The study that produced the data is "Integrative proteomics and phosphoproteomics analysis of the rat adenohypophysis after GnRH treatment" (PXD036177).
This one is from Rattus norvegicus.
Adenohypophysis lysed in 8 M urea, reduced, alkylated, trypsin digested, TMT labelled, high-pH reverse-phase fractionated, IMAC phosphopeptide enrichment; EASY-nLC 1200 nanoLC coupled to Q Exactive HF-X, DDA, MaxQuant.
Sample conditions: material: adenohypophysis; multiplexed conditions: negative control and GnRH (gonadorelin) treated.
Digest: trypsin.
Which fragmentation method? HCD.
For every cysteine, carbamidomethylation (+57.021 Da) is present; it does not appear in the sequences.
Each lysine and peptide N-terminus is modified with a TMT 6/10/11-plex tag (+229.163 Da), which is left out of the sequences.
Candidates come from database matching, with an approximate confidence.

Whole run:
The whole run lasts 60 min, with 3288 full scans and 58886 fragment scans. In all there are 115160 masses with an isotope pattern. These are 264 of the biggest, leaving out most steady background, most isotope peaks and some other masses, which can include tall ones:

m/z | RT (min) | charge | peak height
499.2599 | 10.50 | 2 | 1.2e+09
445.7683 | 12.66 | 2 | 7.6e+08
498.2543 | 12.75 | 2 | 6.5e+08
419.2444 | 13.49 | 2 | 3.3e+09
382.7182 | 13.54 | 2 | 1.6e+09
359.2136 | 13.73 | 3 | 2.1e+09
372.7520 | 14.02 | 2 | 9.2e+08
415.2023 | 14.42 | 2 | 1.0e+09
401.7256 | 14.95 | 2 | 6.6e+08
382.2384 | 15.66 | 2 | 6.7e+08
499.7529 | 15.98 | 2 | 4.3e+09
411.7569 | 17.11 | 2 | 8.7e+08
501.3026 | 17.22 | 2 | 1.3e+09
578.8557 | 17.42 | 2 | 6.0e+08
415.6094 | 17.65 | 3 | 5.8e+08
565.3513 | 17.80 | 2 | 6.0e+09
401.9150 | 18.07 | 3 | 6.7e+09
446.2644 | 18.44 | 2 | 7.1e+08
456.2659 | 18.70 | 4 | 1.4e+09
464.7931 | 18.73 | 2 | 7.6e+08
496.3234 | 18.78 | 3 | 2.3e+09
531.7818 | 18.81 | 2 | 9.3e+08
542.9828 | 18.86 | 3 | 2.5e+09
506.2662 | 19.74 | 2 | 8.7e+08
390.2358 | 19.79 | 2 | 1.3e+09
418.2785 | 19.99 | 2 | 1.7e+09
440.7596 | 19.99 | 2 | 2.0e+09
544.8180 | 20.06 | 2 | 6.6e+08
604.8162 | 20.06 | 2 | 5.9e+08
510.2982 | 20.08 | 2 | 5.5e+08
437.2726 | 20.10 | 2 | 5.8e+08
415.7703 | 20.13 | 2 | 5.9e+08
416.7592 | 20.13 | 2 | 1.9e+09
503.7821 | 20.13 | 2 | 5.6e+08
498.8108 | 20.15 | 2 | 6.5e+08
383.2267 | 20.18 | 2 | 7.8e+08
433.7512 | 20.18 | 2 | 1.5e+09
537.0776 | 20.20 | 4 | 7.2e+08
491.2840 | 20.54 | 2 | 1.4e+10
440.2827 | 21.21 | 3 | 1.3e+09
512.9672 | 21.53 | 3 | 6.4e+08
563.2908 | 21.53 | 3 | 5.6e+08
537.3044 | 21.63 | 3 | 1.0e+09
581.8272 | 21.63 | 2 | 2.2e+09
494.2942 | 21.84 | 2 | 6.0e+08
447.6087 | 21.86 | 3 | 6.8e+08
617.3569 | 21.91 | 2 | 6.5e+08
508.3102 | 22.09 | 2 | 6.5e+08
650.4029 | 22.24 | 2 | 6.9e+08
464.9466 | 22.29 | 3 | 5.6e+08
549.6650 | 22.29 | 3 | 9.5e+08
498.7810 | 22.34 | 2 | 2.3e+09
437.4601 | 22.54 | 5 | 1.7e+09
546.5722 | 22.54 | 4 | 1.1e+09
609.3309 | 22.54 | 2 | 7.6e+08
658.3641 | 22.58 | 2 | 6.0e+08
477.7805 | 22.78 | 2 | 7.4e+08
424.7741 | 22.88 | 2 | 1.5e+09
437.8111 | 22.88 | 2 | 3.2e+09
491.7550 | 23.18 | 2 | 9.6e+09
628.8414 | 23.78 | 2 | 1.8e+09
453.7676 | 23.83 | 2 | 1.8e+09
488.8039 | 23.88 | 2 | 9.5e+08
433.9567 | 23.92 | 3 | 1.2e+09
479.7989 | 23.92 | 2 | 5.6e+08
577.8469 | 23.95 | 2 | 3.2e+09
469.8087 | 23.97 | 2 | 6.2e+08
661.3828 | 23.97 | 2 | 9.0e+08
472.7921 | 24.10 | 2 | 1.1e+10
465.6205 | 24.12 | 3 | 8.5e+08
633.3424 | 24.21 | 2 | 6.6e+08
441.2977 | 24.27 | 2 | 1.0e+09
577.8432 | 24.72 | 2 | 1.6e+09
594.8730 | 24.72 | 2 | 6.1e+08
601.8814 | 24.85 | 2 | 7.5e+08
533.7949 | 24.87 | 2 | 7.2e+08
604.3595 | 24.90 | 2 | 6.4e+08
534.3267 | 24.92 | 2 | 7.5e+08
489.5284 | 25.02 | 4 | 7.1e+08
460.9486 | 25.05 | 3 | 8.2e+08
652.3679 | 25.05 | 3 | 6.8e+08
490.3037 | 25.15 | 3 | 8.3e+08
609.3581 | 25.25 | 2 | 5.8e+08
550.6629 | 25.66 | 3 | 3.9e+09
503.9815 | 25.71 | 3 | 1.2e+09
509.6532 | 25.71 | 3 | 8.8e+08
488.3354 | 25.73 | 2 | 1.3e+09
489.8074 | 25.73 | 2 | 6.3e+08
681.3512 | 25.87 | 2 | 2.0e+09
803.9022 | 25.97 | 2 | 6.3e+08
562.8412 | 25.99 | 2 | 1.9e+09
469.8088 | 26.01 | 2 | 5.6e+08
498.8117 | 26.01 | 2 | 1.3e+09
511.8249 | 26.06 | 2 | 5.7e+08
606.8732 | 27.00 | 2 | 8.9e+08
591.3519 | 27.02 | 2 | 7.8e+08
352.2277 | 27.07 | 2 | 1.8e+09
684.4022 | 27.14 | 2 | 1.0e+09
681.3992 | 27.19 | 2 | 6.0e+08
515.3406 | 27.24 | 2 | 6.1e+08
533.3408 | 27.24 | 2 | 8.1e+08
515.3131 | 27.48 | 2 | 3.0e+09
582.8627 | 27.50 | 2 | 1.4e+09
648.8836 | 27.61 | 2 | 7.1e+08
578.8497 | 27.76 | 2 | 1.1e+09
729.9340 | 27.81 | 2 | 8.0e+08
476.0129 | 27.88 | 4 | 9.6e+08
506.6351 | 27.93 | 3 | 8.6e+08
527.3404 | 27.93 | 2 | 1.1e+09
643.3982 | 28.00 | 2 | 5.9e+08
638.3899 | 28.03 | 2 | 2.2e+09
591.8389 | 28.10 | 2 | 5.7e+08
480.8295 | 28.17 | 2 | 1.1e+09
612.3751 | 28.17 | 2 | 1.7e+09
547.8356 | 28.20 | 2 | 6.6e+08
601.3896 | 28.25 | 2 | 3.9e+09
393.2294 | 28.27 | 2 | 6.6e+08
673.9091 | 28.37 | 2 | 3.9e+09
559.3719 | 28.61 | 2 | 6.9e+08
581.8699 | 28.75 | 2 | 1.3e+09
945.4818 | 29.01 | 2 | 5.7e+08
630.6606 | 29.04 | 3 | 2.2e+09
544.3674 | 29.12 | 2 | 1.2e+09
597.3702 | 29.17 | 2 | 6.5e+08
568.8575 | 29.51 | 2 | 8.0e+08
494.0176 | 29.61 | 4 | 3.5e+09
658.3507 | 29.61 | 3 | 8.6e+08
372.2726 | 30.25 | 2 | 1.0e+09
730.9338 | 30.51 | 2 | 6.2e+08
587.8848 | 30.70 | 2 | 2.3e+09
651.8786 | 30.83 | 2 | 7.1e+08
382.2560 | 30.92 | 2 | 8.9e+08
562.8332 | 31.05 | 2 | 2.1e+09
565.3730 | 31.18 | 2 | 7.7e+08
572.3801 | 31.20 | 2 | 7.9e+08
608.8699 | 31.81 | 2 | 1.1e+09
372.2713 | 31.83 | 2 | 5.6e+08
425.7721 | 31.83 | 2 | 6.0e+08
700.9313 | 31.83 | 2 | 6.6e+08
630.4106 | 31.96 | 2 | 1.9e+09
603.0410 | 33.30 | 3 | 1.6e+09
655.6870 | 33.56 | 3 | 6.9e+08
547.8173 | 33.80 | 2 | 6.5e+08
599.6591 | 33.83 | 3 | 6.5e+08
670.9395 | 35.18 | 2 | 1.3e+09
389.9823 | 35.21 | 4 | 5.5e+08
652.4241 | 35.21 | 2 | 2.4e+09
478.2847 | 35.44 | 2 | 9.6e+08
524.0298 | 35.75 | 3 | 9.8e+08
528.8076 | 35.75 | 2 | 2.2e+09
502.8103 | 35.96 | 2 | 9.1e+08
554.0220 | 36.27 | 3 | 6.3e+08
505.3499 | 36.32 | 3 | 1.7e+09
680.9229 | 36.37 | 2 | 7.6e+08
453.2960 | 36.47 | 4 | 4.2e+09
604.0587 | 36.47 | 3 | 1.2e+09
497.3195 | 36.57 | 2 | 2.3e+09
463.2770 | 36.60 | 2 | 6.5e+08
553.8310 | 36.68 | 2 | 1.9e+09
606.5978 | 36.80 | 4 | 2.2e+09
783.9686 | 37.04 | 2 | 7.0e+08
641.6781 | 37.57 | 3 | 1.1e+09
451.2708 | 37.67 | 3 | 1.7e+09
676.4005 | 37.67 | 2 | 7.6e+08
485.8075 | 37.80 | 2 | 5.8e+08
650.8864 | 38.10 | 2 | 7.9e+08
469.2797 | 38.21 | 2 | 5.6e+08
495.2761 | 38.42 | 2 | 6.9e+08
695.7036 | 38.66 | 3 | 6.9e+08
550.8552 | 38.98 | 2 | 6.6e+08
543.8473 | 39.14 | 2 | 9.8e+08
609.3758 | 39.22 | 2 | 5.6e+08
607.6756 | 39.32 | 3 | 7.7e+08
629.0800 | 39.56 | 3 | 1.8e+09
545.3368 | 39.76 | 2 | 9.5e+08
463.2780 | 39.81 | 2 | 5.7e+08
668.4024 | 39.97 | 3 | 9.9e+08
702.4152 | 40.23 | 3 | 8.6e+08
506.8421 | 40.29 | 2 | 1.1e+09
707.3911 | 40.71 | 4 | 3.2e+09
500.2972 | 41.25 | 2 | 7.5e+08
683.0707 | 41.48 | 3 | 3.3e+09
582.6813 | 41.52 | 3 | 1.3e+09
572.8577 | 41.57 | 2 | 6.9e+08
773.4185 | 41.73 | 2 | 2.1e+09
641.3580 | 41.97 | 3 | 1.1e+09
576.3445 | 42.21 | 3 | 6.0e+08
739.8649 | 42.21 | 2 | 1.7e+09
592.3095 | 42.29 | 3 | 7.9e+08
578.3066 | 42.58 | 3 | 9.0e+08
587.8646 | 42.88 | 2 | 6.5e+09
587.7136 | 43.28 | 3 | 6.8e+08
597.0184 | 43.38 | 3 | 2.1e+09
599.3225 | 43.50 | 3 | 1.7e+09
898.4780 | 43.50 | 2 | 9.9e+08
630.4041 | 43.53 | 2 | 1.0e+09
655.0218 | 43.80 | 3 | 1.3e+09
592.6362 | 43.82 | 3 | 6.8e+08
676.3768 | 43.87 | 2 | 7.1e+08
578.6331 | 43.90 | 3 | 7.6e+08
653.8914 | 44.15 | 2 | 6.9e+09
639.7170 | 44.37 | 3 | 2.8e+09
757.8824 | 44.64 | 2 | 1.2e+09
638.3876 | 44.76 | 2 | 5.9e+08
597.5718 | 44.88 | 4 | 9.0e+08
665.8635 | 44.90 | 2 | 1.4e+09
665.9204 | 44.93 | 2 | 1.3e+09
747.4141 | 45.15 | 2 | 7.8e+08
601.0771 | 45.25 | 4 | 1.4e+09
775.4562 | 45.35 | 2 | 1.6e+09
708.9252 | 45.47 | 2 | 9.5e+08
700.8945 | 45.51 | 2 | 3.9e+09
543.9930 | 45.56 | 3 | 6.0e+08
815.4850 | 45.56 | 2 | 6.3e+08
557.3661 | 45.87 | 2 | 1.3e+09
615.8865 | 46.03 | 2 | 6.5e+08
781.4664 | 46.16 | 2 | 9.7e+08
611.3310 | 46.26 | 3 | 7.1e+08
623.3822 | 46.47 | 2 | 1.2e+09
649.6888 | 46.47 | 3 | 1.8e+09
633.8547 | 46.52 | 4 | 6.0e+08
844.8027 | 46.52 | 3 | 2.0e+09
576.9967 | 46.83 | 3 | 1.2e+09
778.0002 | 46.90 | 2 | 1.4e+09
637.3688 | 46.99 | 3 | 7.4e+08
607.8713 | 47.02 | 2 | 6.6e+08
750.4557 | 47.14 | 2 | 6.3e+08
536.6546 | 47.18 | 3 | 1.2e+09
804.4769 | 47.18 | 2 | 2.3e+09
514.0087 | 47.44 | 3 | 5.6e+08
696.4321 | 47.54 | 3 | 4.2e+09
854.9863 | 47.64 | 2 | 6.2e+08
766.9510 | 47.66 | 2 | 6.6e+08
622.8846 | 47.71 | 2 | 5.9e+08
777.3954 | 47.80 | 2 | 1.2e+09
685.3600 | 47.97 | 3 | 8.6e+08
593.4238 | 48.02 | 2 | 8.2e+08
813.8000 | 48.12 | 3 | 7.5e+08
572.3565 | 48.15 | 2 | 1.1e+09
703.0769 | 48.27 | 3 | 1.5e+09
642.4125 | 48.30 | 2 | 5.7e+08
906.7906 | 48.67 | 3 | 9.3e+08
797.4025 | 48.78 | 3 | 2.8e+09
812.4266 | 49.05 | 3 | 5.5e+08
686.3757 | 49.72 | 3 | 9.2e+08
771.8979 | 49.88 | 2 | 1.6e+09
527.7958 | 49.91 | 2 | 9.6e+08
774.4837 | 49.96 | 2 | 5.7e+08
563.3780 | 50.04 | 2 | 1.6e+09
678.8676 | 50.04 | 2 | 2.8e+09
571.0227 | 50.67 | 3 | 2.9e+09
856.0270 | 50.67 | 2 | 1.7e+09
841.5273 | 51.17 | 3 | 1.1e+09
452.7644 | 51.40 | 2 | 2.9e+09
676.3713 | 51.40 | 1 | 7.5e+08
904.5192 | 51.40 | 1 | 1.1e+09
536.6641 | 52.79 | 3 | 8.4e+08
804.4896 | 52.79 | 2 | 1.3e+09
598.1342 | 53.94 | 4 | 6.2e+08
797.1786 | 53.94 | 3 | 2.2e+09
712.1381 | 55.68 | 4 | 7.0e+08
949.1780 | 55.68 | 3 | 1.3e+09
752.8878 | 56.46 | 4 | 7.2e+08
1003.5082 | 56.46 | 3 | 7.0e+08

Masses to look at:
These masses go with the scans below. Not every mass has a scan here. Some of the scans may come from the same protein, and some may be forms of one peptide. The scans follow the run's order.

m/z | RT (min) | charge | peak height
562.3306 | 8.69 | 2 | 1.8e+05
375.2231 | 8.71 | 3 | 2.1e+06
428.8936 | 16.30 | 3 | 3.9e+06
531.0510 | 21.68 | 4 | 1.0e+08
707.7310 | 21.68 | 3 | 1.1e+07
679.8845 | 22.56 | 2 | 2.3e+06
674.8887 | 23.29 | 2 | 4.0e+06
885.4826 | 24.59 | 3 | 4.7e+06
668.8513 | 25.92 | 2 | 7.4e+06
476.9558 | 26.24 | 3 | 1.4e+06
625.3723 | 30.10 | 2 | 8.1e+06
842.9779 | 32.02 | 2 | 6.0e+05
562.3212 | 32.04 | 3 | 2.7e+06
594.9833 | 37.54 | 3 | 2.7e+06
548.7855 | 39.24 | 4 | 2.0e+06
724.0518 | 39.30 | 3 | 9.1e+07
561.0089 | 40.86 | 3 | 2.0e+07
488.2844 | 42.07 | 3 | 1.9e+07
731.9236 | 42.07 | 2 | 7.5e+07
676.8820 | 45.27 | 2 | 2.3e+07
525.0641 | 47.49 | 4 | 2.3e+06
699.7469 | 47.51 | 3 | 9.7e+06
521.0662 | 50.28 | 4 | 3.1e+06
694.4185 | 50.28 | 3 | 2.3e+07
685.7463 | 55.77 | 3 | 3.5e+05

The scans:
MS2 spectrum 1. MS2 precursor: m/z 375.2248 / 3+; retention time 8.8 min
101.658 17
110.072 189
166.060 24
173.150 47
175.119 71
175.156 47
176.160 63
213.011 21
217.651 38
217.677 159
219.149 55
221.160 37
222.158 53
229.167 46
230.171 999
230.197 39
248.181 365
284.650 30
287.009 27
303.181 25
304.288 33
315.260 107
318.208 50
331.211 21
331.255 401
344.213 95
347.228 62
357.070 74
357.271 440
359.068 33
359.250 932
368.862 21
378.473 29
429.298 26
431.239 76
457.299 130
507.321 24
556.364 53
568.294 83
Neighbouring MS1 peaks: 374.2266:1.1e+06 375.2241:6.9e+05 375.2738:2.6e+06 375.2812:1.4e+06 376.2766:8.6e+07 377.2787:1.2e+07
Fragment ions: 175.12 is y1+ +R; 303.18 is y2+ +Q; 431.24 is y3+ +Q; 568.29 is y4+ +H; 284.65 is y4++; 344.21 is b1+ +N; 457.30 is b2+ +I; 556.36 is b3+ +V; 429.30 is a2+; 110.07 is imm H; 230.17 is tag ion
Leading candidate: NIVHQQR, very strong
Protein: F-BAR and double SH3 domains protein 2 (Fchsd2, A0A0G2K219)

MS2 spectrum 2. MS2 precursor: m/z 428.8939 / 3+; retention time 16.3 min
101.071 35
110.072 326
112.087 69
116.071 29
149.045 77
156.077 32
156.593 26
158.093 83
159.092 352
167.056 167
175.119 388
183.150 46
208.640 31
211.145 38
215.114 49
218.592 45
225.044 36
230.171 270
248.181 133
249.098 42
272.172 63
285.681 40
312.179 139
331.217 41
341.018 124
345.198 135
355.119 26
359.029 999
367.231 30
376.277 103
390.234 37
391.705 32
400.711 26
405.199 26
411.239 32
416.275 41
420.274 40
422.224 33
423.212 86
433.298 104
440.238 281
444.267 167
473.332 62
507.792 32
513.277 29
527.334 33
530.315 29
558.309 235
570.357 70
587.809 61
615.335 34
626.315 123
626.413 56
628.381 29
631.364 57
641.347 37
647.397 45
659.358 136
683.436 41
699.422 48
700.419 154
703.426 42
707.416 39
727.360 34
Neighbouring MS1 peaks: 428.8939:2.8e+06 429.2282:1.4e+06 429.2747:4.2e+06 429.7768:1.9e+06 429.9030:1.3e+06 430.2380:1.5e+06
Fragment ions: 175.12 is y1+ +R; 312.18 is y2+ +H; 156.59 is y2++; 440.24 is y3+ +Q; 626.32 is y4+ +W; 727.36 is y5+ +T; 345.20 is b1+ +D; 444.27 is b2+ +V; 558.31 is b3+ +N; 659.36 is b4+ +T; 158.09 is y1-NH3+; 422.22 is y3-H2O+; 641.35 is b4-H2O+; 416.28 is a2+; 530.32 is a3+; 631.36 is a4+; 101.07 is imm Q; 110.07 is imm H; 112.09 is imm R-NH3; 159.09 is imm W; 230.17 is tag ion
Leading candidate: DVNTWQHR, very strong
Protein: Protein O-mannose kinase (Pomk, Q4V8A9)

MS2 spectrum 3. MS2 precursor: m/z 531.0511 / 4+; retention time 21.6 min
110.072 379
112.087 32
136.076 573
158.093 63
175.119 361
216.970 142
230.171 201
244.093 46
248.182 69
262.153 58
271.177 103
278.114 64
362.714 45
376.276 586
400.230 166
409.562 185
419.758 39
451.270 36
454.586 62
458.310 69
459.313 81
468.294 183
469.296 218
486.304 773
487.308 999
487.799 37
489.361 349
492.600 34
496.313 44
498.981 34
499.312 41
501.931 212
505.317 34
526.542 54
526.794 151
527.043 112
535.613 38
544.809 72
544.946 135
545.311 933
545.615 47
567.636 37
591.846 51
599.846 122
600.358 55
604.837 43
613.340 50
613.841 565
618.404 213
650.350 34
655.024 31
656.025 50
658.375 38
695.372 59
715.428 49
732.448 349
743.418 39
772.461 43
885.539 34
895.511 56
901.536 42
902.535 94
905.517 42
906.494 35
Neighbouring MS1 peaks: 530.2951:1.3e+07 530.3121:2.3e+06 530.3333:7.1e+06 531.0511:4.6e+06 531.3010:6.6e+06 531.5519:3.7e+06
Fragment ions: 376.28 is y1+ +K; 489.36 is y2+ +I; 618.40 is y3+ +E; 732.45 is y4+ +N; 895.51 is y5+ +Y; 487.80 is b4++; 545.31 is b5++ +D; 613.84 is b6++ +H; 409.56 is b6+++; 695.37 is b7++ +Y; 501.93 is b8+++ +N; 544.95 is b9+++ +E; 604.84 is b6-H2O++; 526.54 is precursor-H2O++++; 526.79 is precursor-NH3++++; 244.09 is int(NE); 278.11 is int(YN); 110.07 is imm H; 136.08 is imm Y; 230.17 is tag ion; 527.04 is precursor-NH3++++ isotope
Leading candidate: KQCVDHYNEIK, very strong
Protein: NADH dehydrogenase [ubiquinone] 1 alpha subcomplex subunit 10, mitochondrial (Ndufa10, Q561S0)

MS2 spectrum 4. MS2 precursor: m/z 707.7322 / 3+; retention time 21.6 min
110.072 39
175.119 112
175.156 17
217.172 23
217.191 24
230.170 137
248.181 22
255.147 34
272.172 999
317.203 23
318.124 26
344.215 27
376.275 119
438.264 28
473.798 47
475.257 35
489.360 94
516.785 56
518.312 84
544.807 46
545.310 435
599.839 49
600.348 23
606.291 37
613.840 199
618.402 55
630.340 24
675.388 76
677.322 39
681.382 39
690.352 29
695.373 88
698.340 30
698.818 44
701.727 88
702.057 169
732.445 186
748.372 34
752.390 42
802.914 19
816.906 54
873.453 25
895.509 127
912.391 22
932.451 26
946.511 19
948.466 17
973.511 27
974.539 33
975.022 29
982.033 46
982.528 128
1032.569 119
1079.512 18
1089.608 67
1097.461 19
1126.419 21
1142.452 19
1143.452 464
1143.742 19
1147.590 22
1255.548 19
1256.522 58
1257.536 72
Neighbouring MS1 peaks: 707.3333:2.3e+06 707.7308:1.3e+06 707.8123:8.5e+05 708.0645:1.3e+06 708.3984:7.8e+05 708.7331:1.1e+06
The same neutral mass as scan 3, in a different charge state and at about the same time. Shared peaks include that scan's b5++, b6++, b7++, y1+, y2+, y3+, y4+ and y5+.
Fragment ions: 376.28 is y1+ +K; 489.36 is y2+ +I; 618.40 is y3+ +E; 732.45 is y4+ +N; 895.51 is y5+ +Y; 1032.57 is y6+ +H; 516.79 is y6++; 1147.59 is y7+ +D; 438.26 is b3++ +KQC; 1089.61 is b5+ +VD; 545.31 is b5++; 613.84 is b6++ +H; 695.37 is b7++ +Y; 752.39 is b8++ +N; 816.91 is b9++ +E; 873.45 is b10++ +I; 701.73 is precursor-H2O+++; 702.06 is precursor-NH3+++; 110.07 is imm H; 230.17 is tag ion
Leading candidate: KQCVDHYNEIK, very strong
Protein: NADH dehydrogenase [ubiquinone] 1 alpha subcomplex subunit 10, mitochondrial (Ndufa10, Q561S0)

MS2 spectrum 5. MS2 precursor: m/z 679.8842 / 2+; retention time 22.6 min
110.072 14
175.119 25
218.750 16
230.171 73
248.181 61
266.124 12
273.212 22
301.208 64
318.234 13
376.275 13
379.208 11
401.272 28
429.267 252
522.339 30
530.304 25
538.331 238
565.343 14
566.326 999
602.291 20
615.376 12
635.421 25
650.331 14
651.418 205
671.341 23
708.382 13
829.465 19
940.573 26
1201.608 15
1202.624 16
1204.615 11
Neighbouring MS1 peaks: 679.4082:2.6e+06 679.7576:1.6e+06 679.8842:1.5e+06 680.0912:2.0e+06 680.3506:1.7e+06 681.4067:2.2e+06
Fragment ions: 175.12 is y1+ +R; 530.30 is y4+ +QIN; 615.38 is b4+; 829.47 is b6+ +VD; 230.17 is tag ion
Leading candidate: SQAVVDQINR, strong
Protein: Folliculin interacting protein 1 (Fnip1, A0A8I6A2V5)

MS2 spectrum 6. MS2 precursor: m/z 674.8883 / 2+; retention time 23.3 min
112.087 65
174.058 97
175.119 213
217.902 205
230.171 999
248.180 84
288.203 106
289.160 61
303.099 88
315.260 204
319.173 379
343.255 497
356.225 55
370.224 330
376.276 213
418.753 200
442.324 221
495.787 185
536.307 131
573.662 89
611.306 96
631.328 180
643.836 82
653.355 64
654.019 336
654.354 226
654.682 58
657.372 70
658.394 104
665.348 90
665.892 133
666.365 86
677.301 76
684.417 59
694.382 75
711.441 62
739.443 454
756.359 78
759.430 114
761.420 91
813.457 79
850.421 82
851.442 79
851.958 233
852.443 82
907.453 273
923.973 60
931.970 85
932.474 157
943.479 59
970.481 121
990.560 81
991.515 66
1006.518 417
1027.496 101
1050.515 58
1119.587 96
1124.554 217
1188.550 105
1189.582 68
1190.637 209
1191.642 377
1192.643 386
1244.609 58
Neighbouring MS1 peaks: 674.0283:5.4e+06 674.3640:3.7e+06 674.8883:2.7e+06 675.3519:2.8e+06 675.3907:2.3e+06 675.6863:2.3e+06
Fragment ions: 376.28 is y1+ +K; 536.31 is y2+ +C; 665.35 is y3+ +E; 850.42 is y5+ +GQ; 907.45 is y6+ +G; 1006.52 is y7+ +V; 343.26 is b1+ +I; 442.32 is b2+ +V; 684.42 is b5+ +GGQ; 813.46 is b6+ +E; 315.26 is a1+; 665.89 is precursor-H2O++; 666.37 is precursor-NH3++; 230.17 is tag ion
Leading candidate: IVGGQECK, very strong
Protein: Coagulation factor X (F10, Q63207)

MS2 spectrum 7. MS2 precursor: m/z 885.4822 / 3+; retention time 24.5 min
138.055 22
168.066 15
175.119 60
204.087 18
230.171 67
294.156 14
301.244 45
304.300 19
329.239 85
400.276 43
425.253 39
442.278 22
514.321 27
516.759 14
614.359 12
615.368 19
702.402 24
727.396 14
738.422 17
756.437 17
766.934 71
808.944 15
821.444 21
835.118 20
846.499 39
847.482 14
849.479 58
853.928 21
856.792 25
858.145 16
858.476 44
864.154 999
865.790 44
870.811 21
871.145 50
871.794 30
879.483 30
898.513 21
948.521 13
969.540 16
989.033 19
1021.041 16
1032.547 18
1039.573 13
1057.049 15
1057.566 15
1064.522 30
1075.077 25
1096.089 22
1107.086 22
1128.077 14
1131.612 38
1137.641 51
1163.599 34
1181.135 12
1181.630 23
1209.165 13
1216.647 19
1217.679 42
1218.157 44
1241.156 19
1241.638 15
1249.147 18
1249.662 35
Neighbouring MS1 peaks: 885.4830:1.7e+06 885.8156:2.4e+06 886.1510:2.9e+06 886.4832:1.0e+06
Fragment ions: 175.12 is y1+ +R; 442.28 is y4+ +PAV; 614.36 is y6+ +AT; 1128.08 is y23++; 329.24 is b1+ +V; 400.28 is b2+ +A; 514.32 is b3+ +N; 615.37 is b4+ +T; 702.40 is b5+ +S; 1032.55 is b8+ +TQT; 1163.60 is b9+ +M; 1021.04 is b19++; 1107.09 is b21++ +AT; 425.25 is y4-NH3+; 301.24 is a1+; 879.48 is precursor-H2O+++; 230.17 is tag ion
Leading candidate: VANTSTQTMGPR[Methyl]PAAAATAATPAVR, very weak
Protein: Polyadenylate-binding protein 1 (Pabpc1, Q9EPH8), if the peptide is right

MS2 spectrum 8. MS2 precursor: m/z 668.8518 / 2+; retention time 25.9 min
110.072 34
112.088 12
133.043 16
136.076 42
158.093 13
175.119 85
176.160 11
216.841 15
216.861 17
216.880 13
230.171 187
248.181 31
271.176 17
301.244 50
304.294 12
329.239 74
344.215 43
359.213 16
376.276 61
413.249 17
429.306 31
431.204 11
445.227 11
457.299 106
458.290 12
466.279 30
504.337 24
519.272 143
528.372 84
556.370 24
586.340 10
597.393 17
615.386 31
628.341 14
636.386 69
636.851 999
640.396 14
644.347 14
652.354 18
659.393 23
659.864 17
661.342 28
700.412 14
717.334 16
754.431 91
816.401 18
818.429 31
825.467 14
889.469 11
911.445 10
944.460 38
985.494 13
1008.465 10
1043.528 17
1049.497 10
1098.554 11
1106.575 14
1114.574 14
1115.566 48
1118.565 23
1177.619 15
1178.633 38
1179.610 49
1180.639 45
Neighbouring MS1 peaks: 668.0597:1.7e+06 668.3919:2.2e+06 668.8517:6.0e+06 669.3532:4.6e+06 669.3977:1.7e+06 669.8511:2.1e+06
Fragment ions: 175.12 is y1+ +R; 519.27 is y4+ +ACL; 1008.47 is y8+; 329.24 is b1+ +V; 457.30 is b2+ +Q; 556.37 is b3+ +V; 818.43 is b5+ +M[Oxidation]D; 889.47 is b6+ +A; 1049.50 is b7+ +C; 158.09 is y1-NH3+; 271.18 is y2-NH3+; 431.20 is y3-NH3+; 717.33 is y6-CH4SO+; 816.40 is y7-CH4SO+; 944.46 is y8-CH4SO+; 754.43 is b5-CH4SO+; 825.47 is b6-CH4SO+; 985.49 is b7-CH4SO+; 301.24 is a1+; 429.31 is a2+; 528.37 is a3+; 636.85 is precursor-CH4SO++; 112.09 is imm R-NH3; 133.04 is imm C(cam); 230.17 is tag ion
Leading candidate: VQVM[Oxidation]DACLR, very strong
Protein: cullin-RING-type E3 NEDD8 transferase (Rnf7, D3Z8P1)

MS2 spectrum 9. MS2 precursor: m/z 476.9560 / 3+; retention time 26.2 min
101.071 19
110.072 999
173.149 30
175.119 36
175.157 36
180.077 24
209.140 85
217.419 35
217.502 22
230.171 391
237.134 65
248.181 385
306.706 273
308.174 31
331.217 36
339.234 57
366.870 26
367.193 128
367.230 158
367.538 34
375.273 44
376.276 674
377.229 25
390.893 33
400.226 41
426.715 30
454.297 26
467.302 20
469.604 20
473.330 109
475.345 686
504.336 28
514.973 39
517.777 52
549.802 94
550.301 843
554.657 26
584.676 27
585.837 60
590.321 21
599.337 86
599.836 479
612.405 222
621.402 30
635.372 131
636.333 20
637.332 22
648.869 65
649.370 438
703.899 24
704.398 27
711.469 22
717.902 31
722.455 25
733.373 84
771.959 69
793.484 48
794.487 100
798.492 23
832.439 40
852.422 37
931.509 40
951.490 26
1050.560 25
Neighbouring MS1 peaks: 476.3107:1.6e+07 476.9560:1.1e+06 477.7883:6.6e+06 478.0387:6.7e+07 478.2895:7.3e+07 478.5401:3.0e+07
Fragment ions: 376.28 is y1+ +K; 475.35 is y2+ +V; 612.41 is y3+ +H; 306.71 is y3++; 711.47 is y4+ +V; 400.23 is b5-H2O++; 101.07 is imm Q; 110.07 is imm H; 230.17 is tag ion
Leading candidate: GQM[Oxidation]RVHVK, very weak
Protein: Folliculin interacting protein 1 (Fnip1, A0A8I6A2V5), if the peptide is right

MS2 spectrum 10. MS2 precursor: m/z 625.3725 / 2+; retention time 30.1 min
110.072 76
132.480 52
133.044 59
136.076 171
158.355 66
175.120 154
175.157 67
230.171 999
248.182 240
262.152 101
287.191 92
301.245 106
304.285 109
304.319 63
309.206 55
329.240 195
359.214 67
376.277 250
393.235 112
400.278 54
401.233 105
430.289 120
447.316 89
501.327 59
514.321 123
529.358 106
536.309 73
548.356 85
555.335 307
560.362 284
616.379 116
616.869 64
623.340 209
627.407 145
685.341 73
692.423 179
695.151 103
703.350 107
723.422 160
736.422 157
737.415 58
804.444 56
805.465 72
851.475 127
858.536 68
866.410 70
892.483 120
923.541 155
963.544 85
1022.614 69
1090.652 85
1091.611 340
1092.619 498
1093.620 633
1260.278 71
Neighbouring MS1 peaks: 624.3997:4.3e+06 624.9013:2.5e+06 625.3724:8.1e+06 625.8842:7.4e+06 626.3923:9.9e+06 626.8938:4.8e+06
Fragment ions: 376.28 is y1+ +K; 536.31 is y2+ +C; 623.34 is y3+ +S; 736.42 is y4+ +L; 963.54 is y6+ +NI; 287.19 is b1+ +G; 401.23 is b2+ +N; 514.32 is b3+ +I; 627.41 is b4+ +L; 616.87 is precursor-NH3++; 133.04 is imm C(cam); 230.17 is tag ion
Leading candidate: GNILSCK, very strong
Protein: Polyadenylate-binding protein 1 (Pabpc1, Q9EPH8)

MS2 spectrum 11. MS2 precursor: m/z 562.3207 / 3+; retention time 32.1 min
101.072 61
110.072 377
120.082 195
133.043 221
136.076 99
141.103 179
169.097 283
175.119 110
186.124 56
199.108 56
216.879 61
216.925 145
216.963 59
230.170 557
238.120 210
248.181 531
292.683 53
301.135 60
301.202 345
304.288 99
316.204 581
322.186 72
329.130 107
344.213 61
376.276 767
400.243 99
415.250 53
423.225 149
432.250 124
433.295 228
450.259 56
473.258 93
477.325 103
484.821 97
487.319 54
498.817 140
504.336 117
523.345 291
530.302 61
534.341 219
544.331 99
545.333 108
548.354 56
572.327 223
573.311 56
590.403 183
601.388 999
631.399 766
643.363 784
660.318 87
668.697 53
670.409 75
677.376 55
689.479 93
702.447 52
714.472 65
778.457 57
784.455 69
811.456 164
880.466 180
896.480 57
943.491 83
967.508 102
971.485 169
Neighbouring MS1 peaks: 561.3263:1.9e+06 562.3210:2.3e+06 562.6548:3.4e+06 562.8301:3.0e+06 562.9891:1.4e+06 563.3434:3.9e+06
Fragment ions: 376.28 is y1+ +K; 504.34 is y2+ +Q; 601.39 is y3+ +P; 301.20 is y3++; 714.47 is y4+ +L; 473.26 is b2+ +EN; 572.33 is b3+ +V; 643.36 is b4+ +A; 811.46 is b6+ +PA; 971.49 is b7+ +C; 292.68 is y3-NH3++; 544.33 is a3+; 943.49 is a7+; 329.13 is int(PAC); 101.07 is imm Q; 133.04 is imm C(cam); 230.17 is tag ion
Leading candidate: ENVAPACLPQK, very strong
Protein: Coagulation factor X (F10, Q63207)

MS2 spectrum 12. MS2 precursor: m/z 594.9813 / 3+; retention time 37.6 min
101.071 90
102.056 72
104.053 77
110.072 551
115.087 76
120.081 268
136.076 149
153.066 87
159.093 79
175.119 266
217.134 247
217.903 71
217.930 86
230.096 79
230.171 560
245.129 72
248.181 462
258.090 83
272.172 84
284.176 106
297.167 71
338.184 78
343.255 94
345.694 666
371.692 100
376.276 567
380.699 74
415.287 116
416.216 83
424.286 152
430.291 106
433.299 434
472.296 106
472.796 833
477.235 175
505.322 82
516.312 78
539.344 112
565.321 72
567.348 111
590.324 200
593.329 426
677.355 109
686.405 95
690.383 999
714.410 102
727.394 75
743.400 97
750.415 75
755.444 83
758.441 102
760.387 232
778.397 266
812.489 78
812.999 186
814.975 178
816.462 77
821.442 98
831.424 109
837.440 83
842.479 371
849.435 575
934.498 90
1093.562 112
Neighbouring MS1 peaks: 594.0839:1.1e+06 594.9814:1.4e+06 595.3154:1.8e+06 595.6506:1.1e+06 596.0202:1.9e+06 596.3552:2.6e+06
Fragment ions: 376.28 is y1+ +K; 433.30 is y2+ +G; 593.33 is y3+ +C; 297.17 is y3++; 690.38 is y4+ +P; 345.69 is y4++; 837.44 is y5+ +F; 934.50 is y6+ +P; 477.24 is b2+ +SC; 590.32 is b3+ +L; 677.36 is b4+ +S; 778.40 is b5+ +T; 849.44 is b6+ +A; 1093.56 is b8+ +PF; 415.29 is y2-H2O+; 760.39 is b5-H2O+; 831.42 is b6-H2O+; 821.44 is a6+; 217.13 is int(PF-CO); 230.10 is int(PC-CO); 245.13 is int(PF); 258.09 is int(PC); 120.08 is imm F; 230.17 is tag ion
Leading candidate: SCLSTAPFPCGK, very strong
Protein: Coagulation factor X (F10, Q63207)

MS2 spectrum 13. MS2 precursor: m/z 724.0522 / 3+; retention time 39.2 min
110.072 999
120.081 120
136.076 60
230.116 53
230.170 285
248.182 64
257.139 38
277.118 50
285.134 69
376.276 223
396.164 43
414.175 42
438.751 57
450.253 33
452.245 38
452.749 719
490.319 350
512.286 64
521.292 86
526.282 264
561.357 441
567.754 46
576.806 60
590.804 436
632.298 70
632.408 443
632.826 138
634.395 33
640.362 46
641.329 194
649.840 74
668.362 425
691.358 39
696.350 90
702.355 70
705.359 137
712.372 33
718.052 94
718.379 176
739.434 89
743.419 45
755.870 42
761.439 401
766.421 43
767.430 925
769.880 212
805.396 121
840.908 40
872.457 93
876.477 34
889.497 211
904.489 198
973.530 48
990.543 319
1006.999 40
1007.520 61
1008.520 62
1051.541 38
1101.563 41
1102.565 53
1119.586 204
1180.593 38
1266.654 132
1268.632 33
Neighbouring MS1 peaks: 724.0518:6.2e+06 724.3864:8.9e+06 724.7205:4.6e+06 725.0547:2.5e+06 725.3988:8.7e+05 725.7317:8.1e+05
Fragment ions: 376.28 is y1+ +K; 490.32 is y2+ +N; 561.36 is y3+ +A; 761.44 is y5+ +EA; 889.50 is y6+ +Q; 990.54 is y7+ +T; 1119.59 is y8+ +E; 1266.65 is y9+ +F; 702.36 is y10++ +H; 450.25 is b2+ +GY; 521.29 is b3+ +A; 668.36 is b4+ +F; 767.43 is b5+ +V; 904.49 is b6+ +H; 452.75 is b6++; 526.28 is b7++ +F; 1180.59 is b8+ +E; 590.80 is b8++; 641.33 is b9++ +T; 705.36 is b10++ +Q; 769.88 is b11++ +E; 805.40 is b12++ +A; 840.91 is b13++ +A; 743.42 is y5-H2O+; 1102.57 is y8-NH3+; 696.35 is b10-H2O++; 640.36 is a4+; 739.43 is a5+; 718.05 is precursor-H2O+++; 718.38 is precursor-NH3+++; 230.12 is int(TQ); 257.14 is int(HF-CO); 277.12 is int(FE); 285.13 is int(HF); 396.16 is int(HFE-H2O); 414.18 is int(HFE); 110.07 is imm H; 120.08 is imm F; 136.08 is imm Y; 230.17 is tag ion
Leading candidate: GYAFVHFETQEAANK, very strong
Protein: a variant or close relative of Polyadenylate-binding protein 1 (Pabpc1, Q9EPH8)

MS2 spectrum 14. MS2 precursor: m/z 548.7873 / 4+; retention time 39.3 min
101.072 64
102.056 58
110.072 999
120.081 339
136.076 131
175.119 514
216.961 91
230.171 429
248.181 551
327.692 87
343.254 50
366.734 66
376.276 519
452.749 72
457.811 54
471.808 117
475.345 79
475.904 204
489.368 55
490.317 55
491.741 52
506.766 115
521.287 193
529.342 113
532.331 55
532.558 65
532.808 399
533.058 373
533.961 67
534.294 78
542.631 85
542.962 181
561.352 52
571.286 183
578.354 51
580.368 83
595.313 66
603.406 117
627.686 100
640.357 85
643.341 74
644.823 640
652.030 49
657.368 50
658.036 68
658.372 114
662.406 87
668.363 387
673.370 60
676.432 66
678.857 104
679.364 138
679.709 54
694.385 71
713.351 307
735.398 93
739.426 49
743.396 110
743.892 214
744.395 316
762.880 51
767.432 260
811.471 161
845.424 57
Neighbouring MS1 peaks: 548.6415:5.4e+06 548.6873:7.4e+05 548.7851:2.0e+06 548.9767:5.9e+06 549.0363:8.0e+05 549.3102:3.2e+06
Relative to scan 13, this peptide measures about 21.99 Da heavier. Shared peaks include that scan's b3+, b4+, b5+, b6++, y1+, y2+ and y3+. Moved by the same mass, divided by the ion's charge: scan 13's y10++ to 713.35.
Fragment ions: 376.28 is y1+ +K; 490.32 is y2+ +N; 561.35 is y3+ +A; 506.77 is y7++; 571.29 is y8++ +E; 644.82 is y9++ +F; 713.35 is y10++ +H; 475.90 is y10+++; 762.88 is y11++ +V; 521.29 is b3+ +GYA; 668.36 is b4+ +F; 767.43 is b5+ +V; 452.75 is b6++ +H; 101.07 is imm Q; 102.06 is imm E; 110.07 is imm H; 120.08 is imm F; 136.08 is imm Y; 230.17 is tag ion
Leading candidate: GYAFVHFETQEAANK plus a sodium ion in place of a proton (+21.982 Da), site not determined, strong
Protein: a variant or close relative of Polyadenylate-binding protein 1 (Pabpc1, Q9EPH8)

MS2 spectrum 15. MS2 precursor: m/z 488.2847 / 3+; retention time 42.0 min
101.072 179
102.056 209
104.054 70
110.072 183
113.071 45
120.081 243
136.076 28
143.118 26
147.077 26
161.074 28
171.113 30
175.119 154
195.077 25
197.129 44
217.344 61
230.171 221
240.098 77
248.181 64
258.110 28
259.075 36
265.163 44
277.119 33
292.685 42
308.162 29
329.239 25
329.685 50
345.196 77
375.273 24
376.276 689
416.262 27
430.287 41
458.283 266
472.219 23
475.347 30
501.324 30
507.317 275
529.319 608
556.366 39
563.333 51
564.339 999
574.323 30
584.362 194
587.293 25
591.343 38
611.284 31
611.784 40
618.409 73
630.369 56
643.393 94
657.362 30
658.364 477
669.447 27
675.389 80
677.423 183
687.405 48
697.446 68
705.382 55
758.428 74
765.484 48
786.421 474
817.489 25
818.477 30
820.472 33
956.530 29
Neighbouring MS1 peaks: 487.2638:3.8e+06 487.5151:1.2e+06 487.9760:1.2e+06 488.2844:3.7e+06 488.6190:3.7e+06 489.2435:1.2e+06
Fragment ions: 376.28 is y1+ +K; 507.32 is y2+ +M; 564.34 is y3+ +G; 677.42 is y4+ +L; 345.20 is b1+ +D; 458.28 is b2+ +I; 529.32 is b3+ +A; 658.36 is b4+ +E; 786.42 is b5+ +Q; 956.53 is b7+ +LG; 430.29 is a2+; 501.32 is a3+; 630.37 is a4+; 758.43 is a5+; 143.12 is int(LG-CO); 171.11 is int(LG); 240.10 is int(EQ-H2O); 258.11 is int(EQ); 101.07 is imm Q; 102.06 is imm E; 104.05 is imm M; 230.17 is tag ion
Leading candidate: DIAEQLGMK, very strong
Protein: NADH dehydrogenase [ubiquinone] 1 alpha subcomplex subunit 10, mitochondrial (Ndufa10, Q561S0)

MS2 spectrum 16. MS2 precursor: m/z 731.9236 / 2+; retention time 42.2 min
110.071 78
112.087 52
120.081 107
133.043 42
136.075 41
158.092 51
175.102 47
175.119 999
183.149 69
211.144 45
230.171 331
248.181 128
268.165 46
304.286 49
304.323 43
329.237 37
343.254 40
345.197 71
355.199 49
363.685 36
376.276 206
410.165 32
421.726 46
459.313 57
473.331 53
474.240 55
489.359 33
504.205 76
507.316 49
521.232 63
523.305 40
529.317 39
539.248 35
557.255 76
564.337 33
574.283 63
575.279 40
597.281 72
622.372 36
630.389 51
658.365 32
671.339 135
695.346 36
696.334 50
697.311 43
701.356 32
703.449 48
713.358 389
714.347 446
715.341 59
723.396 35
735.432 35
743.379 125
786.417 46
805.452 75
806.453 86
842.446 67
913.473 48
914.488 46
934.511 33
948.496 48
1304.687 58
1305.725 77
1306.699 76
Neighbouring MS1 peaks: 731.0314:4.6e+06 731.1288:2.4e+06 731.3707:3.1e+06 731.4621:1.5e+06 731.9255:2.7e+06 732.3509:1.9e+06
The same neutral mass as scan 15, in a different charge state and at about the same time. Recurring here: scan 15's b1+, b3+, b4+, b5+, y1+, y2+ and y3+.
Fragment ions: 376.28 is y1+ +K; 507.32 is y2+ +M; 564.34 is y3+ +G; 345.20 is b1+ +D; 529.32 is b3+ +IA; 658.37 is b4+ +E; 786.42 is b5+ +Q; 230.17 is tag ion
Leading candidate: DIAEQLGMK, strong
Protein: NADH dehydrogenase [ubiquinone] 1 alpha subcomplex subunit 10, mitochondrial (Ndufa10, Q561S0)

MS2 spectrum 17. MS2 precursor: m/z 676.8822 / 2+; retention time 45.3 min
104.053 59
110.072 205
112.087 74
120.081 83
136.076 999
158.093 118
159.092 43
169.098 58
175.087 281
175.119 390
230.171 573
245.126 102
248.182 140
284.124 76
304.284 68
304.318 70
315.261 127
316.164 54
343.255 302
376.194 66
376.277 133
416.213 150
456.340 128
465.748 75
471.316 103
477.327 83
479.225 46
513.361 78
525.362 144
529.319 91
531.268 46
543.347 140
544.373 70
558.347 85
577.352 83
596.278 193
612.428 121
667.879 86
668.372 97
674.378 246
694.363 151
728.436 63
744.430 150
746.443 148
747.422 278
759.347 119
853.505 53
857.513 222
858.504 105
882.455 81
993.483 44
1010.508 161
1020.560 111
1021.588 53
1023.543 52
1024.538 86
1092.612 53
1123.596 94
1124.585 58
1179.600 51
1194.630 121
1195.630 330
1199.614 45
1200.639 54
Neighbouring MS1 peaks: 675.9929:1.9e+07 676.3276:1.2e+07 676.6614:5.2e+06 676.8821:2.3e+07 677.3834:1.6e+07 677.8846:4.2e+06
Fragment ions: 175.12 is y1+ +R; 882.46 is y7+; 1010.51 is y8+ +Q; 343.26 is b1+ +L; 471.32 is b2+ +Q; 558.35 is b3+ +S; 744.43 is b4+ +W; 857.51 is b5+ +L; 1020.56 is b6+ +Y; 158.09 is y1-NH3+; 245.13 is y2-NH3+; 316.16 is y3-NH3+; 479.23 is y4-NH3+; 993.48 is y8-NH3+; 315.26 is a1+; 667.88 is precursor-H2O++; 668.37 is precursor-NH3++; 112.09 is imm R-NH3; 136.08 is imm Y; 159.09 is imm W; 230.17 is tag ion
Leading candidate: LQSWLYASR, very strong
Protein: NADH dehydrogenase [ubiquinone] 1 alpha subcomplex subunit 10, mitochondrial (Ndufa10, Q561S0)

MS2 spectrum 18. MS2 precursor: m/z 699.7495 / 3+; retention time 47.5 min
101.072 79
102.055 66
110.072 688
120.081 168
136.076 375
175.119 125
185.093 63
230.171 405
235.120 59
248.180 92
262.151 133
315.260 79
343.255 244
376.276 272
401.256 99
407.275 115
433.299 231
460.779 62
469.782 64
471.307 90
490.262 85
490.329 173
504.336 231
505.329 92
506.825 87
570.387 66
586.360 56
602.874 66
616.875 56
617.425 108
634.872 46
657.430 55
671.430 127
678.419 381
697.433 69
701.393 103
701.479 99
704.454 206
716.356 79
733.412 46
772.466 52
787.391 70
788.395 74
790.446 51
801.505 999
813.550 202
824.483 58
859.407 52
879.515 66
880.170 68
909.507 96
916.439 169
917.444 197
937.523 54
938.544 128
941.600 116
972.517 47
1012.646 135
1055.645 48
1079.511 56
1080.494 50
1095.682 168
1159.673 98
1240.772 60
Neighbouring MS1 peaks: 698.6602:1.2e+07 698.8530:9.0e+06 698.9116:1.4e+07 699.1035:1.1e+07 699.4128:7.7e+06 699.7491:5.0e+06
Fragment ions: 376.28 is y1+ +K; 433.30 is y2+ +G; 504.34 is y3+ +A; 617.43 is y4+ +L; 704.45 is y5+ +S; 801.51 is y6+ +P; 401.26 is y6++; 938.54 is y7+ +H; 469.78 is y7++; 343.26 is b1+ +L; 490.33 is b2+ +F; 813.55 is b5+ +PLI; 941.60 is b6+ +Q; 1012.65 is b7+ +A; 1159.67 is b8+ +M[Oxidation]; 460.78 is y7-H2O++; 1095.68 is b8-CH4SO+; 315.26 is a1+; 678.42 is precursor-CH4SO+++; 185.09 is int(PS); 235.12 is int(HP); 101.07 is imm Q; 110.07 is imm H; 120.08 is imm F; 230.17 is tag ion
Leading candidate: LFPLIQAM[Oxidation]HPSLAGK, very strong
Protein: Polyadenylate-binding protein 1 (Pabpc1, Q9EPH8)

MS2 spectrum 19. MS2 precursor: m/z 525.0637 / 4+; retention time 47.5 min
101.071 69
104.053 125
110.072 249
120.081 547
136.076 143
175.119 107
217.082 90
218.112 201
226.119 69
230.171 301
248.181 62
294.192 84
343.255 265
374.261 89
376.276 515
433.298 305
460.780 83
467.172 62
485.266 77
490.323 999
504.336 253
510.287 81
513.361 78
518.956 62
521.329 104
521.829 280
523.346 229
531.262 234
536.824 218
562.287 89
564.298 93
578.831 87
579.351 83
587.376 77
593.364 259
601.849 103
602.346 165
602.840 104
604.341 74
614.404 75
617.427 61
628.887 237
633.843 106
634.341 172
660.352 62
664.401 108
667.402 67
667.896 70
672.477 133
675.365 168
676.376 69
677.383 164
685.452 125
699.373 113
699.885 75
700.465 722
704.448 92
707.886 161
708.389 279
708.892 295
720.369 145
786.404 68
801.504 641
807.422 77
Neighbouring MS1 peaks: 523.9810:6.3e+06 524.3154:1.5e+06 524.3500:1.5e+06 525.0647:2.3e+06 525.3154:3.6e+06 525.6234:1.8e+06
Same neutral mass as scan 18, in a different charge state and at about the same time. The peaks in common include that scan's b1+, b2+, y1+, y2+, y3+, y4+, y5+ and y6+.
Fragment ions: 376.28 is y1+ +K; 433.30 is y2+ +G; 504.34 is y3+ +A; 617.43 is y4+ +L; 704.45 is y5+ +S; 801.50 is y6+ +P; 578.83 is y9++ +AM[Oxidation]H; 343.26 is b1+ +L; 490.32 is b2+ +F; 587.38 is b3+ +P; 700.47 is b4+ +L; 460.78 is y7-H2O++; 633.84 is y10-H2O++; 634.34 is y10-NH3++; 101.07 is imm Q; 104.05 is imm M; 110.07 is imm H; 120.08 is imm F; 230.17 is tag ion
Leading candidate: LFPLIQAM[Oxidation]HPSLAGK, very strong
Protein: Polyadenylate-binding protein 1 (Pabpc1, Q9EPH8)

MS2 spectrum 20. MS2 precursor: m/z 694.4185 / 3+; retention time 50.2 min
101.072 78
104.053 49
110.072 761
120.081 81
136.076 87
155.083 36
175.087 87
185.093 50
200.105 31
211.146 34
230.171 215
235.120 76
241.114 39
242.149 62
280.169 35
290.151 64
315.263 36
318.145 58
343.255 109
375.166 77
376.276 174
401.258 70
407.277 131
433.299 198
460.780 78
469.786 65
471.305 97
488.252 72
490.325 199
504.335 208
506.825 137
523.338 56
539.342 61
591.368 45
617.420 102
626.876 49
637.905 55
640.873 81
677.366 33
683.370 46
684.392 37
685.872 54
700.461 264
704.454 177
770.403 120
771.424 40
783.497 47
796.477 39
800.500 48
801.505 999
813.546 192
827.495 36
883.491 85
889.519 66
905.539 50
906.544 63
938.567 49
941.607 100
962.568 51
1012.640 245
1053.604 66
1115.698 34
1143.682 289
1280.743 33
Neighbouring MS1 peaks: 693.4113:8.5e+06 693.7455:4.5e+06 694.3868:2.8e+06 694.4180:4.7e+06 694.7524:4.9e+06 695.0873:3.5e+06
Compared with scan 19, the neutral mass is about 15.99 Da lighter. Shared peaks include that scan's b2+, b4+, y1+, y2+, y3+, y4+, y5+ and y6+.
Fragment ions: 376.28 is y1+ +K; 433.30 is y2+ +G; 504.34 is y3+ +A; 617.42 is y4+ +L; 704.45 is y5+ +S; 801.51 is y6+ +P; 401.26 is y6++; 938.57 is y7+ +H; 469.79 is y7++; 343.26 is b1+ +L; 490.33 is b2+ +F; 700.46 is b4+ +PL; 813.55 is b5+ +I; 941.61 is b6+ +Q; 1012.64 is b7+ +A; 1143.68 is b8+ +M; 1280.74 is b9+ +H; 640.87 is b9++; 783.50 is y6-H2O+; 460.78 is y7-H2O++; 315.26 is a1+; 185.09 is int(PS); 200.11 is int(QA); 211.15 is int(PL); 235.12 is int(HP); 242.15 is int(IQ); 101.07 is imm Q; 104.05 is imm M; 110.07 is imm H; 120.08 is imm F; 230.17 is tag ion
Leading candidate: LFPLIQAMHPSLAGK, very strong
Protein: Polyadenylate-binding protein 1 (Pabpc1, Q9EPH8)

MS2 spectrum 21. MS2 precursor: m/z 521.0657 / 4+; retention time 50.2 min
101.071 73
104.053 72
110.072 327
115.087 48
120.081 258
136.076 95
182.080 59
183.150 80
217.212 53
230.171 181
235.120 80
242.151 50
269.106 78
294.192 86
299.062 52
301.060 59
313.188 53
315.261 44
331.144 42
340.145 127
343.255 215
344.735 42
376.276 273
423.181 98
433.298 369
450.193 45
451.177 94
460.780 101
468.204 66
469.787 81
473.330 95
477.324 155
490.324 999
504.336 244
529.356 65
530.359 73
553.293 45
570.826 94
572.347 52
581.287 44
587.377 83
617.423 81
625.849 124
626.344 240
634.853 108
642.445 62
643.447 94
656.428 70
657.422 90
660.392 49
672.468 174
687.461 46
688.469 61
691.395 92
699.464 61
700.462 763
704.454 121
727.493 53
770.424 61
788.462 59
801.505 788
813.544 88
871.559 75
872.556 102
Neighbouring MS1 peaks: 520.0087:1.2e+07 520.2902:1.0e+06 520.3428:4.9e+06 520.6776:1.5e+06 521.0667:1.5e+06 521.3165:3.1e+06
Same neutral mass as scan 20, in a different charge state and at about the same time. The peaks in common include scan 20's b5+, y1+, y2+, y3+, y4+, y5+, y6+ and y7++.
Fragment ions: 376.28 is y1+ +K; 433.30 is y2+ +G; 504.34 is y3+ +A; 617.42 is y4+ +L; 704.45 is y5+ +S; 801.51 is y6+ +P; 469.79 is y7++ +H; 570.83 is y9++ +AM; 634.85 is y10++ +Q; 691.40 is y11++ +I; 343.26 is b1+ +L; 490.32 is b2+ +F; 587.38 is b3+ +P; 700.46 is b4+ +L; 813.54 is b5+ +I; 460.78 is y7-H2O++; 625.85 is y10-H2O++; 626.34 is y10-NH3++; 315.26 is a1+; 672.47 is a4+; 235.12 is int(HP); 242.15 is int(IQ); 269.11 is int(MH); 313.19 is int(IQA); 331.14 is int(QAM); 340.15 is int(AMH); 468.20 is int(QAMH); 101.07 is imm Q; 104.05 is imm M; 110.07 is imm H; 120.08 is imm F; 230.17 is tag ion
Leading candidate: LFPLIQAMHPSLAGK, very strong
Protein: Polyadenylate-binding protein 1 (Pabpc1, Q9EPH8)

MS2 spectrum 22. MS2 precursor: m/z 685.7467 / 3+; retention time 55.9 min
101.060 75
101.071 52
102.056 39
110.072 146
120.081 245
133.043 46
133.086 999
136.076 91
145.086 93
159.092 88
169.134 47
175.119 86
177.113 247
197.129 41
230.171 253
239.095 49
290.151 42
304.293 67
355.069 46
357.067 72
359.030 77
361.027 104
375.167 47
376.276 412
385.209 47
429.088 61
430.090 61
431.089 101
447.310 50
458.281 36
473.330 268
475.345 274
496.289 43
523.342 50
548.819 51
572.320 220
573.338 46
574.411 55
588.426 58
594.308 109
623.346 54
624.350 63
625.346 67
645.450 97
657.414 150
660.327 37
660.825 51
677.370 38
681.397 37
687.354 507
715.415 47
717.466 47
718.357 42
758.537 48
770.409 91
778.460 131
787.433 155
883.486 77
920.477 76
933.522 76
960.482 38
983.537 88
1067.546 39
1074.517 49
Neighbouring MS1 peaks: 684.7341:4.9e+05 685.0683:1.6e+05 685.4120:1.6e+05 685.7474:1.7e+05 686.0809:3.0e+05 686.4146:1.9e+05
Fragment ions: 376.28 is y1+ +K; 475.35 is y2+ +V; 588.43 is y3+ +L; 717.47 is y4+ +E; 787.43 is b5+; 983.54 is b7+ +PV; 102.06 is imm E; 230.17 is tag ion
Leading candidate: MLPSEPVLLEELVK, strong
Protein: WD repeat domain 36 (Wdr36, F1MA04)

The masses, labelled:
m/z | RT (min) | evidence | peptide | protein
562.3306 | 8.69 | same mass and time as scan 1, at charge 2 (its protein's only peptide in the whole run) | NIVHQQR | Fchsd2 (rests on one peptide)
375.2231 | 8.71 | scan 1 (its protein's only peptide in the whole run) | NIVHQQR | Fchsd2 (rests on one peptide)
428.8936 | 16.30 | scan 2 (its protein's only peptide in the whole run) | DVNTWQHR | Pomk (rests on one peptide)
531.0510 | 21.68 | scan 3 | KQCVDHYNEIK | Ndufa10
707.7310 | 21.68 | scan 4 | KQCVDHYNEIK | Ndufa10
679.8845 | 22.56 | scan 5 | SQAVVDQINR | Fnip1
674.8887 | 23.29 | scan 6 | IVGGQECK | F10
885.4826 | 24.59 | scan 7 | VANTSTQTMGPR[Methyl]PAAAATAATPAVR (only a guess) | Pabpc1, if the peptide is right
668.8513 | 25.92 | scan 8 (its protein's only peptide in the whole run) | VQVM[Oxidation]DACLR | Rnf7 (rests on one peptide)
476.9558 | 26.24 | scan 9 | GQM[Oxidation]RVHVK (only a guess) | Fnip1, if the peptide is right
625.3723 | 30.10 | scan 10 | GNILSCK | Pabpc1
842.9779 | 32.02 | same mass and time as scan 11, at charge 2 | ENVAPACLPQK | F10
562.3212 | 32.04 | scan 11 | ENVAPACLPQK | F10
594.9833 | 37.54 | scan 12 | SCLSTAPFPCGK | F10
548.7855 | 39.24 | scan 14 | GYAFVHFETQEAANK with a sodium ion in place of a proton (+21.982 Da) (unlocalised) | a variant or close relative of Pabpc1
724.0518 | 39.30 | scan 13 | GYAFVHFETQEAANK | a variant or close relative of Pabpc1
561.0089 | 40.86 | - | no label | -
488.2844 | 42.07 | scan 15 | DIAEQLGMK | Ndufa10
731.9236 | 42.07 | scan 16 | DIAEQLGMK | Ndufa10
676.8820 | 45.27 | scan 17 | LQSWLYASR | Ndufa10
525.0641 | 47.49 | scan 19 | LFPLIQAM[Oxidation]HPSLAGK | Pabpc1
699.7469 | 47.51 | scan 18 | LFPLIQAM[Oxidation]HPSLAGK | Pabpc1
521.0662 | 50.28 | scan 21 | LFPLIQAMHPSLAGK | Pabpc1
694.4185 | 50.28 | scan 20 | LFPLIQAMHPSLAGK | Pabpc1
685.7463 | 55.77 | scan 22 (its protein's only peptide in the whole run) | MLPSEPVLLEELVK | Wdr36 (rests on one peptide)

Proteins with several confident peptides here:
- Scans 3, 4, 15, 16 and 17: 3 peptides of NADH dehydrogenase [ubiquinone] 1 alpha subcomplex subunit 10, mitochondrial (Ndufa10, Q561S0). These scans cover residues 76-84, 131-139 and 181-191 of its 355 residues.
- Scans 6, 11 and 12: 3 peptides of Coagulation factor X (F10, Q63207). These scans cover residues 163-174, 232-239 and 334-344 of its 482 residues.
- Scans 10, 13, 14, 18, 19, 20 and 21: 3 peptides of Polyadenylate-binding protein 1 (Pabpc1, Q9EPH8) or of its close relatives. Scan 7 may belong here too.